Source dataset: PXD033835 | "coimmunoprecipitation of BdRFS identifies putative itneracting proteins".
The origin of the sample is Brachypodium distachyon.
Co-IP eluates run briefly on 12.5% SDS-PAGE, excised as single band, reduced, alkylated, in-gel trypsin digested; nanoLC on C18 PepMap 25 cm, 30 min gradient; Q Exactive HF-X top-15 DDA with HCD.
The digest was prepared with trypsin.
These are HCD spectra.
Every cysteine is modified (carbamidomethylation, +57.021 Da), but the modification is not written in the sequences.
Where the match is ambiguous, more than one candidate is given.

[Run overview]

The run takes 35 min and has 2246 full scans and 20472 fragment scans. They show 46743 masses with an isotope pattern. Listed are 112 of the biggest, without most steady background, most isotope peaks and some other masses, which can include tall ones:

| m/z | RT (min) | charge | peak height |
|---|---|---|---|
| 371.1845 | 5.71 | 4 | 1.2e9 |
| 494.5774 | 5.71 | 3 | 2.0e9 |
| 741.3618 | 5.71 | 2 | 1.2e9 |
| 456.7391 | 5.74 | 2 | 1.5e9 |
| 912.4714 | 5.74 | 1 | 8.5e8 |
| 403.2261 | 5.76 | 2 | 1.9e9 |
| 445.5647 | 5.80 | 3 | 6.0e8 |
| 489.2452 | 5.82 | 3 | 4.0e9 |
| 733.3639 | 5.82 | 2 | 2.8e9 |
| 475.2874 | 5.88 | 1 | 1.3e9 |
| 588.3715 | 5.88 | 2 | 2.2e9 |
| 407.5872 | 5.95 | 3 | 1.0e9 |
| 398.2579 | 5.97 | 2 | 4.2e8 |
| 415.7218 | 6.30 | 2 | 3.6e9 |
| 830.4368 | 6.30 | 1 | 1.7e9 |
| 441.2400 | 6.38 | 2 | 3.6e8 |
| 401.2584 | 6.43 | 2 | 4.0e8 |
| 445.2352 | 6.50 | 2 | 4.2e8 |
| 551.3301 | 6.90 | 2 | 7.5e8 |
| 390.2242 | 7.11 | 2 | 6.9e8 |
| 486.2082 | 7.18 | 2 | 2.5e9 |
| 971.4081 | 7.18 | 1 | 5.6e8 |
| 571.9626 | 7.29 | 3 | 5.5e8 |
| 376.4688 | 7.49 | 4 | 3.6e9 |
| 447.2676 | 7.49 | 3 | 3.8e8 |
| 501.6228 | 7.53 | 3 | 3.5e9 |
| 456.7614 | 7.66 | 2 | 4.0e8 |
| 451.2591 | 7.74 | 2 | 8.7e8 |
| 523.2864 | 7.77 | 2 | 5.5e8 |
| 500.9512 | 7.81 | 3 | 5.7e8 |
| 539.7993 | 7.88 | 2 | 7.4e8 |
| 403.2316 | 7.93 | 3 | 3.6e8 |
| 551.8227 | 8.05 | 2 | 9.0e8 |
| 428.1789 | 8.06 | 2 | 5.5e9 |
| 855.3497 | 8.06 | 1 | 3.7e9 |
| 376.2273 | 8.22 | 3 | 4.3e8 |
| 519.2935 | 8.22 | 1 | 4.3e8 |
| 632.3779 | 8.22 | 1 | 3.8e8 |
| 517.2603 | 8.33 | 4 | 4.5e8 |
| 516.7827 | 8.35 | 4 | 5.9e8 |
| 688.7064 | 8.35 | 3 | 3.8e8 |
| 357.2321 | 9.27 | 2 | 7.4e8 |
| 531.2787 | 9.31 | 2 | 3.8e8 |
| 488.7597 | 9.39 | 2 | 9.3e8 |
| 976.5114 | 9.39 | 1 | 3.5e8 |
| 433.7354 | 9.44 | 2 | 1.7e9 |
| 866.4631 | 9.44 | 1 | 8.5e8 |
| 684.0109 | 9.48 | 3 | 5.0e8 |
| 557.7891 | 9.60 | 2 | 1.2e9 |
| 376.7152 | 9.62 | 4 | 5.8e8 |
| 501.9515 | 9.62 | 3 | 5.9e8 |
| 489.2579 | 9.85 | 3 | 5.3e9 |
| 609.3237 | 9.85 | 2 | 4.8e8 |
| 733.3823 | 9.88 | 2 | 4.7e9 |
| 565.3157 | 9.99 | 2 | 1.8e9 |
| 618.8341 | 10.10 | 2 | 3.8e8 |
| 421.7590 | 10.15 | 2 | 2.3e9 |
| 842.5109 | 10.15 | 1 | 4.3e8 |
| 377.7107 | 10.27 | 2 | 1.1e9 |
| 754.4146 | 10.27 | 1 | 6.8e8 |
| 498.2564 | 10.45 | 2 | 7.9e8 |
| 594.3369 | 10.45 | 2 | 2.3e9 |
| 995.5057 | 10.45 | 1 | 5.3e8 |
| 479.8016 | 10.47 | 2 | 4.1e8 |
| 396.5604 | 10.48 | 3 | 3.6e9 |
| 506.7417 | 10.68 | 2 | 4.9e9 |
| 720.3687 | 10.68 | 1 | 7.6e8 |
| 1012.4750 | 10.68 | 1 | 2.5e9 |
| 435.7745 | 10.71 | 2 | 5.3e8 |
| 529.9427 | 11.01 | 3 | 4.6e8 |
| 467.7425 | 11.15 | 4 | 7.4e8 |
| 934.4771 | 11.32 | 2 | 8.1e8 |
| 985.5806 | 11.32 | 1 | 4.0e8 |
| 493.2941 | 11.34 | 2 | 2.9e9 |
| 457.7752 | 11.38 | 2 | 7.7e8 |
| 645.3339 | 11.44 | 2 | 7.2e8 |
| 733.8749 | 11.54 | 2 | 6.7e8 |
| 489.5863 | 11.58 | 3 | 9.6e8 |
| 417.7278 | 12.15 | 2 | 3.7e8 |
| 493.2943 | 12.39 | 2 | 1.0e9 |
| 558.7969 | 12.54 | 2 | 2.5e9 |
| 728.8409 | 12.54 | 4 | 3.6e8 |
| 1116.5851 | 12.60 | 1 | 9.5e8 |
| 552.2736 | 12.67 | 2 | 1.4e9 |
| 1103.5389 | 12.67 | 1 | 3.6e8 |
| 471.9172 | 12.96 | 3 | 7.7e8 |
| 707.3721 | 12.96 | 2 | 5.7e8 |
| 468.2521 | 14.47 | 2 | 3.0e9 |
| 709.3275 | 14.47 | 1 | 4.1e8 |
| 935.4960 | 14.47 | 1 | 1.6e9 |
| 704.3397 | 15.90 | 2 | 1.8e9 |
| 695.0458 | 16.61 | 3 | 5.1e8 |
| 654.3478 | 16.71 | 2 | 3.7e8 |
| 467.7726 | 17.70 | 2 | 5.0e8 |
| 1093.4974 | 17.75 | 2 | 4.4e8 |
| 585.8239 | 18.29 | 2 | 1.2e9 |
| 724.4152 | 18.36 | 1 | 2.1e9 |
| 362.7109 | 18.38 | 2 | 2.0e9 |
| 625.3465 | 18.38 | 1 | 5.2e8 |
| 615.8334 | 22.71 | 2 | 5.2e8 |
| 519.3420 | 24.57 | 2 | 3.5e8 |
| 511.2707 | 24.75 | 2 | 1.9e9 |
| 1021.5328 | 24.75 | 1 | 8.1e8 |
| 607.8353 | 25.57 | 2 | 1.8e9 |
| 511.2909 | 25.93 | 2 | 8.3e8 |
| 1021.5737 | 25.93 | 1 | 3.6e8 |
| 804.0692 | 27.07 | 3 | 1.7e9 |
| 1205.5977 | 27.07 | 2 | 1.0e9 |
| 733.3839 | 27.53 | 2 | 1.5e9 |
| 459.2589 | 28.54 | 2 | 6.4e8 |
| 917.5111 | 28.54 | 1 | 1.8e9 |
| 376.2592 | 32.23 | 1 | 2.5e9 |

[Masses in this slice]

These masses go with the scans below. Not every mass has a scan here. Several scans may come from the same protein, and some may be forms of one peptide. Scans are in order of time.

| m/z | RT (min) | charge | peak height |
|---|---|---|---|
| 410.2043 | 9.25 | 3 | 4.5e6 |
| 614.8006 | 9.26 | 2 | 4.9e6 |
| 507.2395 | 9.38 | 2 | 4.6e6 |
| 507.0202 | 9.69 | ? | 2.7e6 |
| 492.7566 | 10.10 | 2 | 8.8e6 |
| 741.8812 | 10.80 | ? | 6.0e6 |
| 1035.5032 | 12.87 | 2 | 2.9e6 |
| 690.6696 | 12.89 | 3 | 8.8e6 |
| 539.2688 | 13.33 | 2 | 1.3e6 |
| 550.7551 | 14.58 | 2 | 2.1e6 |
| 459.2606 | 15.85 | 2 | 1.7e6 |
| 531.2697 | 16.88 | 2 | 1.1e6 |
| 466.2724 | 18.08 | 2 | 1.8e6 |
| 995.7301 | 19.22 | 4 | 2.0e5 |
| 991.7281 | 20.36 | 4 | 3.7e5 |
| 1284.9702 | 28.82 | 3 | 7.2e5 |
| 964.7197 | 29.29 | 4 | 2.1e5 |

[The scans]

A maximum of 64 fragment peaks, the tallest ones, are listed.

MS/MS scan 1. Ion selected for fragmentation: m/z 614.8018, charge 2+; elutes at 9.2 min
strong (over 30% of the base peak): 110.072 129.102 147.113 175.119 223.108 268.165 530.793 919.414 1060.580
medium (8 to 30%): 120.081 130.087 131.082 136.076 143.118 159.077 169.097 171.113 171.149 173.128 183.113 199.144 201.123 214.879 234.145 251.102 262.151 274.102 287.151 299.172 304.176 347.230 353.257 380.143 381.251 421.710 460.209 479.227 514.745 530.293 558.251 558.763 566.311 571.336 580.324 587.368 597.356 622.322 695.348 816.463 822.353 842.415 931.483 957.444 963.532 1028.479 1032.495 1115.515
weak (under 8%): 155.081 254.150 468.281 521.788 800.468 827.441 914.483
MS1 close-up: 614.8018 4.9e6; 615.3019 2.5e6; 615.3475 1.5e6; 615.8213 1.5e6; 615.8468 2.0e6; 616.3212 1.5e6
Peptide call: ISADFDNYRK (99%)
Source protein: GrpE protein homolog (LOC100822460, I1IBH9)
Interpreted peaks: y1-18 129.10, y1 147.11, immonium F 120.08, a2 173.13, y9 1115.52, immonium Y 136.08, b2 201.12, y6 842.42, y1-17 130.09, b2-18 183.11, y7 957.44, y8 1028.48, y4 580.32, y5 695.35, y8^2 514.75, internal SAD 274.10, y6^2 421.71, y7^2 479.23, b3-18 254.15

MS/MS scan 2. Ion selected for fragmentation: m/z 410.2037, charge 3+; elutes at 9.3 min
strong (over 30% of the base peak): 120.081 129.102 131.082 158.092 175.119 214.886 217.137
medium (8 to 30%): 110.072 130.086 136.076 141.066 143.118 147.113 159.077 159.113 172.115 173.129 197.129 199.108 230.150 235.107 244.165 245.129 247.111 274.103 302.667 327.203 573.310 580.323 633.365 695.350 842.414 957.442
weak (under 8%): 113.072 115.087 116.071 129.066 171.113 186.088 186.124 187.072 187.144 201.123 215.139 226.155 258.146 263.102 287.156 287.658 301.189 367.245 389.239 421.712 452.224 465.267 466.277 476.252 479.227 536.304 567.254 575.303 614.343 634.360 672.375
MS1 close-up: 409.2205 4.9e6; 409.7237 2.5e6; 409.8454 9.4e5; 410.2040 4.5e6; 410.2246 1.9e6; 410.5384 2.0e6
The same neutral mass as scan 1, in a different charge state and at about the same time. Recurring here: scan 1's b2, y1, y4, y5, y6, y6^2, y7 and y7^2.
Peptide call: ISADFDNYRK (99%)
Source protein: GrpE protein homolog (LOC100822460, I1IBH9)
Interpreted peaks: y1-18 129.10, immonium F 120.08, y1 147.11, immonium Y 136.08, y5 695.35, y1-17 130.09, a2 173.13, y4 580.32, internal SAD 274.10, a3 244.17, y7 957.44, y6 842.41, b2 201.12, y7^2 479.23, y3 466.28, y6^2 421.71

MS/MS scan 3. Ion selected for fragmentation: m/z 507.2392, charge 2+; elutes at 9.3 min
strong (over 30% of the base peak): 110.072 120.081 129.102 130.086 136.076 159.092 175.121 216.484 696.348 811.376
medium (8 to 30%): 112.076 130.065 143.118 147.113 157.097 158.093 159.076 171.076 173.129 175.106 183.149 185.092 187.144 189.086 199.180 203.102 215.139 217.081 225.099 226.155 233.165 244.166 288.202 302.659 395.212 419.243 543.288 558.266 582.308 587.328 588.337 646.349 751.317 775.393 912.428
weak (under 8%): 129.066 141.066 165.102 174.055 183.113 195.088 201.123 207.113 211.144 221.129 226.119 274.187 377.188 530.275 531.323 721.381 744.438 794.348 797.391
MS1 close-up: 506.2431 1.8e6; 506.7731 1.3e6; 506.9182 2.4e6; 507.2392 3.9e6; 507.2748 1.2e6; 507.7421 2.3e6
Peptide call: TTDNYMIR (50%); TTDNYMLR (50%)
Source protein: Small ribosomal subunit protein eS1 (LOC100826559, I1HW94)
Interpreted peaks, assuming the first: immonium Y 136.08, y1 175.12, y6 811.38, y5 696.35, y3 419.24, y4 582.31, a2 175.11, b2 203.10, y2 288.20, b2-18 185.09, y1-17 158.09, y7 912.43, y6-17 794.35

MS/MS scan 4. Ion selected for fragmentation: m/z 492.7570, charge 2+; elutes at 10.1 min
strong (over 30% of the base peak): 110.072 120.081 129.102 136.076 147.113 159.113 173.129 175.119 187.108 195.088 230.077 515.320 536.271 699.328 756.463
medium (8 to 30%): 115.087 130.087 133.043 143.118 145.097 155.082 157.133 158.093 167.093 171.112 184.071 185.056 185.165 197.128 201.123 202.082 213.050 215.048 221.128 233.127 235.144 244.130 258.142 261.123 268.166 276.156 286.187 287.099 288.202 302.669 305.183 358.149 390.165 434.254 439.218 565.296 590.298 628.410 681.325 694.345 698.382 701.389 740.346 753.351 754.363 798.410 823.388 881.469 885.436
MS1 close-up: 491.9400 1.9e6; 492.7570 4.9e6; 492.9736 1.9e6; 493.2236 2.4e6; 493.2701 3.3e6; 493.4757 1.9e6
Peptide call: VSVYPYEK (99%)
Source protein: Large ribosomal subunit protein bL27c (BRADI_2g59210v3, I1HUQ6)
Interpreted peaks: y4 536.27, y1-18 129.10, immonium Y 136.08, a2 159.11, b2 187.11, y5 699.33, y1 147.11, y7 885.44, y1-17 130.09, internal PYE 390.17, y2 276.16, y2-18 258.14, y6 798.41, b3-18 268.17, y3 439.22, y5-18 681.33

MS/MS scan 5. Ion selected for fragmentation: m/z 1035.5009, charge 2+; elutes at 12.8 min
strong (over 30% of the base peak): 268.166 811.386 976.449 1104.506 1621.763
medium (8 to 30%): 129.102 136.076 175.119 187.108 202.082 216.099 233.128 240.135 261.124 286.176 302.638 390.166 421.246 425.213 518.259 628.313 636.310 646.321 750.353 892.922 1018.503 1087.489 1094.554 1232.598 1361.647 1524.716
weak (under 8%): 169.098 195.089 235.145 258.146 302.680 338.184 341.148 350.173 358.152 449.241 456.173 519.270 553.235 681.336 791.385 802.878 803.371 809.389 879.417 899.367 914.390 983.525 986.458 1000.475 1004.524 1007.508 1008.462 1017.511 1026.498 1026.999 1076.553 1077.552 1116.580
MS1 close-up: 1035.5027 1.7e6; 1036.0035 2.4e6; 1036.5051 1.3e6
Relative to scan 4, the neutral mass is about 1085.49 Da heavier. The peaks in common include that scan's b2. Moved by the same mass: that scan's y1 to 1232.60 (y10 here), y2 to 1361.65 (y11 here), y3 to 1524.72 (y12 here), y4 to 1621.76 (y13 here).
Peptide call: VSVYPYEKQPENPNSYR (99%)
Source protein: Large ribosomal subunit protein bL27c (BRADI_2g59210v3, I1HUQ6)
Interpreted peaks: y8 976.45, b3-18 268.17, y13 1621.76, y13^2 811.39, y9 1104.51, b3 286.18, internal PYE 390.17, y1 175.12, internal PYEK 518.26, y5 636.31, y10 1232.60, immonium Y 136.08, internal PYEKQ 646.32, y6 750.35, internal YP 261.12, b2 187.11, b9 1094.55, a4 421.25, y14^2 892.92, y3 425.21, internal YP-28 233.13, internal NS 202.08, internal EK-18 240.14, y9-17 1087.49, y11 1361.65, y12 1524.72, p-17^2 1027.00, internal EK 258.15, internal SVY 350.17, b4 449.24, internal PEN 341.15, b9-18 M+1 1077.55, b2-18 169.10, y13-17^2 802.88, b9-18 1076.55, p-18^2 1026.50, y2 338.18

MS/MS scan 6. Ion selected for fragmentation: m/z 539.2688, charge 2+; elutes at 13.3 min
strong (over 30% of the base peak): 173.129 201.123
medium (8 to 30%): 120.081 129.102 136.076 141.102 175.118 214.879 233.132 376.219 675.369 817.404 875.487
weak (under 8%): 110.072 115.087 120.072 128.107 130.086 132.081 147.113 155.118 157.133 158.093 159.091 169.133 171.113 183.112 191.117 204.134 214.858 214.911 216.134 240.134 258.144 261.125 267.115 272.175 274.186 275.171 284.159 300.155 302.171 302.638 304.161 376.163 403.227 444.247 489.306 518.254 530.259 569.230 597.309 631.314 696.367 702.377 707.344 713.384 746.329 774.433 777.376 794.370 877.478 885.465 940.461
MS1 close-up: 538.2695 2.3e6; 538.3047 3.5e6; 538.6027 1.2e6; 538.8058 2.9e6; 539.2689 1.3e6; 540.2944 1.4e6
Peptide call: M(+15.99)IDAIDEVR (90%)
Source protein: Chorismate synthase (LOC100832184, I1H7C4)
Interpreted peaks: a2 233.13, y1 175.12, y7 817.40, p-18^2 530.26, y2 274.19, y6 702.38, y4 518.25, b2 261.13, y3 403.23, y1-17 158.09
Apparently also in the isolation window: TVTVGELTAGK (2+, m/z 538.30): y1 147.11, b2 201.12, y2 204.13, y3 275.17, b3 302.17, y4 376.22, y8 774.43

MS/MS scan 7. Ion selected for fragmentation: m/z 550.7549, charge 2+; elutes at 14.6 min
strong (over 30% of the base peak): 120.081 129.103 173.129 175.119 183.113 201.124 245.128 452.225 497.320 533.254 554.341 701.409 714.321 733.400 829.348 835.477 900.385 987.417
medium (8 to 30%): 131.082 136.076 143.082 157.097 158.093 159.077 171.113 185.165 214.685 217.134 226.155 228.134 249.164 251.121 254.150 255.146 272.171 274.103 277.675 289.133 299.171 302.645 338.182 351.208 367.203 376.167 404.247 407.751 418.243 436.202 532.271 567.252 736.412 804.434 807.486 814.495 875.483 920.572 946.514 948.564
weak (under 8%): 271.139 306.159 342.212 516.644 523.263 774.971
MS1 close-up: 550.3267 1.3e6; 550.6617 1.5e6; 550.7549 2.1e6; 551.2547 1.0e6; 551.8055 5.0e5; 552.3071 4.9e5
Relative to scan 1, this peptide measures about 128.09 Da lighter. Recurring here: that scan's b2. Moved by the same mass: that scan's y4 to 452.23 (y3 here), y5 to 567.25 (y4 here), y6 to 714.32 (y5 here), y7 to 829.35 (y6 here), y8 to 900.39 (y7 here).
Peptide call: ISADFDNYR (99%)
Source protein: GrpE protein homolog (LOC100822460, I1IBH9)
Interpreted peaks: y8 987.42, y1 175.12, immonium F 120.08, y7 900.39, y5 714.32, a2 173.13, y6 829.35, y3 452.23, b2 201.12, b2-18 183.11, y4 567.25, y2 338.18, b3-18 254.15, internal SA 159.08, internal SA-28 131.08, y1-17 158.09, immonium Y 136.08, internal SAD 274.10

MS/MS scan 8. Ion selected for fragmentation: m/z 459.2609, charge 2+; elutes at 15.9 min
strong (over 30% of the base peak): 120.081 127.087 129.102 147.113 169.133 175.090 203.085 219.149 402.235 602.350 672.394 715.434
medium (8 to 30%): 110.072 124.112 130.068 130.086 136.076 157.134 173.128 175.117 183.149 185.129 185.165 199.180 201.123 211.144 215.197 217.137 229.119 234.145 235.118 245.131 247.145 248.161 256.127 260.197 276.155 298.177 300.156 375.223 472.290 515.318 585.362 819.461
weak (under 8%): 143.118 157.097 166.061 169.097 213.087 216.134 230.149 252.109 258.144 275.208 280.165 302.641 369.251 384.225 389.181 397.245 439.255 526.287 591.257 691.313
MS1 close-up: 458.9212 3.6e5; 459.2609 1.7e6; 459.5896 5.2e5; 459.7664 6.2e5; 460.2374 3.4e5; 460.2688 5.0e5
Peptide call: AMLSLPASK (99%)
Source protein: Chorismate synthase (LOC100832184, I1H7C4)
Interpreted peaks: a2 175.09, y4 402.24, y1-18 129.10, b2 203.09, y6 602.35, y7 715.43, y1 147.11, y1-17 130.09, internal SLP 298.18, y2 234.15, y5 515.32, internal PAS 256.13, y4-18 384.23, y2-18 216.13, internal SLP-18 280.17

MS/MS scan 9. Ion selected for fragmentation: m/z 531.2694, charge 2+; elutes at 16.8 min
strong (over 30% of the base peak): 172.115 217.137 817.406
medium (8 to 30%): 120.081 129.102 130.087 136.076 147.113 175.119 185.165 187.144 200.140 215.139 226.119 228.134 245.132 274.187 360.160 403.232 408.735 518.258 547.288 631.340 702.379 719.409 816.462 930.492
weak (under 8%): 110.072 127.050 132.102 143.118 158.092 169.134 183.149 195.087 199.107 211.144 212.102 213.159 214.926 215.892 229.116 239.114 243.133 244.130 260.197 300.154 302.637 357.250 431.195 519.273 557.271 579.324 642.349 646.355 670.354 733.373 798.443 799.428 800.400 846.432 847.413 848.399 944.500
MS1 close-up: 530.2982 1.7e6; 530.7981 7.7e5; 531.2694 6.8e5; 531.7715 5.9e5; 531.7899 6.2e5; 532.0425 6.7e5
Against scan 6, the neutral mass is about 16.00 Da lighter. Recurring here: that scan's y1, y2, y3, y4, y6 and y7. Shifted by that mass: scan 6's b2 to 245.13.
Peptide call: MIDAIDEVR (99%)
Source protein: Chorismate synthase (LOC100832184, I1H7C4)
Interpreted peaks: a2 217.14, y7 817.41, y6 702.38, y1 175.12, y2 274.19, b2 245.13, y4 518.26, b3 360.16, y5 631.34, y3 403.23, y8 930.49, internal IDA 300.15, internal ID 229.12, y1-17 158.09, b4 431.20

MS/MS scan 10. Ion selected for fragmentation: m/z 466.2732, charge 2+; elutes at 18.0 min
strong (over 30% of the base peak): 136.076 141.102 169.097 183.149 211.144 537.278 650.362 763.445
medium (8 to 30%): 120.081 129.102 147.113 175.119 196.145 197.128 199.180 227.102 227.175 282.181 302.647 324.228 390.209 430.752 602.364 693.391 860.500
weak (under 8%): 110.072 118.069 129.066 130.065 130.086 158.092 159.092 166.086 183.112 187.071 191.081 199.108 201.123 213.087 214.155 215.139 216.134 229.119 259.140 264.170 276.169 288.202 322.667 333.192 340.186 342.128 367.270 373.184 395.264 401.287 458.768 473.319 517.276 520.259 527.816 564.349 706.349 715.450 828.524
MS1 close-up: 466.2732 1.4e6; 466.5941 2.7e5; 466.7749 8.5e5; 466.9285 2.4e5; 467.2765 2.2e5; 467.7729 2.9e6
Peptide call: APLLFNTR (99%)
Source protein: Small ribosomal subunit protein eS1 (LOC100826559, I1HW94)
Interpreted peaks: y5 650.36, y4 537.28, y6 763.45, b2 169.10, a2 141.10, internal PL-28 183.15, internal PL 211.14, b3 282.18, immonium F 120.08, y1 175.12, y7^2 430.75, internal LL-28 199.18, y3 390.21, y7 860.50, internal PLL 324.23, internal LL 227.18, a4 367.27, y2 276.17, b4 395.26, y2-17 259.14, y1-17 158.09, y3-17 373.18, b3-18 264.17

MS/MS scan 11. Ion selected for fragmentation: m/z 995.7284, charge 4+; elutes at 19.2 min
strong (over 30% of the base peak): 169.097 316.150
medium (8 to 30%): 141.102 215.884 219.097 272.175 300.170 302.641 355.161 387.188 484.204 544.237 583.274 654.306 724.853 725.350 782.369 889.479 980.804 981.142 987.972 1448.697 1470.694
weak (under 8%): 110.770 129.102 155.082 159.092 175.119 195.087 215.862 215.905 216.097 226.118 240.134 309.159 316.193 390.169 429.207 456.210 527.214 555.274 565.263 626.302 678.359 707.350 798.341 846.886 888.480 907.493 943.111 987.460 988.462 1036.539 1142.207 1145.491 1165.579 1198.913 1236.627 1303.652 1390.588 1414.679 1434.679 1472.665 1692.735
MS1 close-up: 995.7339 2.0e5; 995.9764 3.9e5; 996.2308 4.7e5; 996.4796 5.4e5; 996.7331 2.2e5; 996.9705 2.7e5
Peptide call: LM(+15.99)EVHGDYGKEDVGVKLDRPAEGDEAIPGAEEVAAPAE (60%)
Source protein: Small ribosomal subunit protein eS1 (LOC100826559, I1HW94), if the peptide is right
Interpreted peaks: y3 316.15, internal PGAEE 484.20, b27^3 M+1 981.14, internal PAEG 355.16, y4 387.19, b27^2 1470.69, internal PGAEEV 583.27, y2 219.10, b27^3 980.80, b26^3 943.11, b5 626.30, internal PGA 226.12, b7 798.34, b3 390.17, internal AAP 240.13, b12 1390.59

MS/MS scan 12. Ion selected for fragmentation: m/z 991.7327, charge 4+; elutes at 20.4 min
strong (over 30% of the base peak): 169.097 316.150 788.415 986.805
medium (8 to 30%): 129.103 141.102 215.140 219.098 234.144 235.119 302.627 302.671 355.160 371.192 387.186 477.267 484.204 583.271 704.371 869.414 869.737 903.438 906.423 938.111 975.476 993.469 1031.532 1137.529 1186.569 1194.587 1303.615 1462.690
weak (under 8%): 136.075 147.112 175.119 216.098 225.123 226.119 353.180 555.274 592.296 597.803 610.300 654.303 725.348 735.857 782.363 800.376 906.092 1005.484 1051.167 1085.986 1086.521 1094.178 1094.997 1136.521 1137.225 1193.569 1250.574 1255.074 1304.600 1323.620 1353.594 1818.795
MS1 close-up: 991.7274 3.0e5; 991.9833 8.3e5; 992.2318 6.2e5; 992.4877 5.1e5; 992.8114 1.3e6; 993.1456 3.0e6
Peptide call: LMEVHGDYGKEDVGVKLDRPAEGDEAIPGAEEVAAPAE (60%)
Source protein: Small ribosomal subunit protein eS1 (LOC100826559, I1HW94), if the peptide is right
Interpreted peaks: y3 316.15, internal PGAEE 484.20, internal PAEG 355.16, b27^2 1462.69, b27^3 975.48, y4 387.19, internal PGAEEV 583.27, b18^2 993.47, y2 219.10, internal DVGV 371.19, internal PGA 226.12, b32^3 1136.52, b5 610.30, b7 782.36, b5-18 592.30, immonium Y 136.08

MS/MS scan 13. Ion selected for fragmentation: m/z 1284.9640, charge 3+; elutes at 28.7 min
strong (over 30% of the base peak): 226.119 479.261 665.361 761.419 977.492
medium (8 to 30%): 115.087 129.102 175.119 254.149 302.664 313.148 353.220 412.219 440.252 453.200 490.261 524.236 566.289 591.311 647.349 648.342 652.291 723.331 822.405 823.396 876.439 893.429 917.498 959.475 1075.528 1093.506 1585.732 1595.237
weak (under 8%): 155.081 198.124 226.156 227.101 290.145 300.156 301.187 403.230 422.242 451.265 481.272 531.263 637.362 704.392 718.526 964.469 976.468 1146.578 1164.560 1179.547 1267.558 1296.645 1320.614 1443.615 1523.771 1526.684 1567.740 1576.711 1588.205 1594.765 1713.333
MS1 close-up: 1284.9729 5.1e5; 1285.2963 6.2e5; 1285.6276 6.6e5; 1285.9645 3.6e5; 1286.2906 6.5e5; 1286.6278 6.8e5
Peptide call: no peptide assigned

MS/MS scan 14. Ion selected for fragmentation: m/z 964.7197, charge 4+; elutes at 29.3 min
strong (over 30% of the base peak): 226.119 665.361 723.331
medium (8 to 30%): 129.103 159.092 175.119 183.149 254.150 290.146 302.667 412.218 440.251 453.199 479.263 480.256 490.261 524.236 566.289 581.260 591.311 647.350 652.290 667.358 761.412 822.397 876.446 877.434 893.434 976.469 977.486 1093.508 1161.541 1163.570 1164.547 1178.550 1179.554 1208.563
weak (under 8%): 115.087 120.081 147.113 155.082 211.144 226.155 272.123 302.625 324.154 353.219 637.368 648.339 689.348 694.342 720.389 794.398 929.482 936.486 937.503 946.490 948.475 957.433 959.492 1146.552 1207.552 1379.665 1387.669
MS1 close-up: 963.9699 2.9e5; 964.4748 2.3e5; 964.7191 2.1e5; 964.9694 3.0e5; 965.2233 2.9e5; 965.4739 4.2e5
Peptide call: no peptide assigned

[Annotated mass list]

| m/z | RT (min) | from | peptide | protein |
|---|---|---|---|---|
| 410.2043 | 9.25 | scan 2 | ISADFDNYRK | GrpE protein homolog (I1IBH9) |
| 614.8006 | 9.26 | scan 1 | ISADFDNYRK | GrpE protein homolog (I1IBH9) |
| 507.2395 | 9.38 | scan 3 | TTDNYMIR (I or L uncertain) | Small ribosomal subunit protein eS1 (I1HW94) |
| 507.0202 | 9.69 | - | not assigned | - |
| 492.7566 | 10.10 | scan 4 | VSVYPYEK | Large ribosomal subunit protein bL27c (I1HUQ6) |
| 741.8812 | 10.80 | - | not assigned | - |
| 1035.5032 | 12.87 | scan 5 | VSVYPYEKQPENPNSYR | Large ribosomal subunit protein bL27c (I1HUQ6) |
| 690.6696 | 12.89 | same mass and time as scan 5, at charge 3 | VSVYPYEKQPENPNSYR | Large ribosomal subunit protein bL27c (I1HUQ6) |
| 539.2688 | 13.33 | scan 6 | M(+15.99)IDAIDEVR | Chorismate synthase (I1H7C4) |
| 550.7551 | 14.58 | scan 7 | ISADFDNYR | GrpE protein homolog (I1IBH9) |
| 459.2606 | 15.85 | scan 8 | AMLSLPASK | Chorismate synthase (I1H7C4) |
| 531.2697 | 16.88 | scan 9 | MIDAIDEVR | Chorismate synthase (I1H7C4) |
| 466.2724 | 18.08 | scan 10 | APLLFNTR | Small ribosomal subunit protein eS1 (I1HW94) |
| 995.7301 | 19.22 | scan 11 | LM(+15.99)EVHGDYGKEDVGVKLDRPAEGDEAIPGAEEVAAPAE (uncertain) | Small ribosomal subunit protein eS1 (I1HW94), if the peptide is right |
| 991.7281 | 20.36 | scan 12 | LMEVHGDYGKEDVGVKLDRPAEGDEAIPGAEEVAAPAE (uncertain) | Small ribosomal subunit protein eS1 (I1HW94), if the peptide is right |
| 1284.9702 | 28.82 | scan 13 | not assigned | - |
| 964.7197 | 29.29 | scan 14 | not assigned | - |

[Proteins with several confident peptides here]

- Scans 1, 2 and 7: 2 peptides of GrpE protein homolog (LOC100822460, I1IBH9). These scans cover residues 160-169 of its 327 residues.
- Scans 3 and 10: 2 peptides of Small ribosomal subunit protein eS1 (LOC100826559, I1HW94). These scans cover residues 34-41 and 129-136 of its 265 residues. Scans 11 and 12 may belong here too.
- Scans 4 and 5: 2 peptides of Large ribosomal subunit protein bL27c (BRADI_2g59210v3, I1HUQ6). These scans cover residues 126-142 of its 183 residues.
- Scans 6, 8 and 9: 2 peptides of Chorismate synthase (LOC100832184, I1H7C4). These scans cover residues 246-254 and 290-298 of its 440 residues.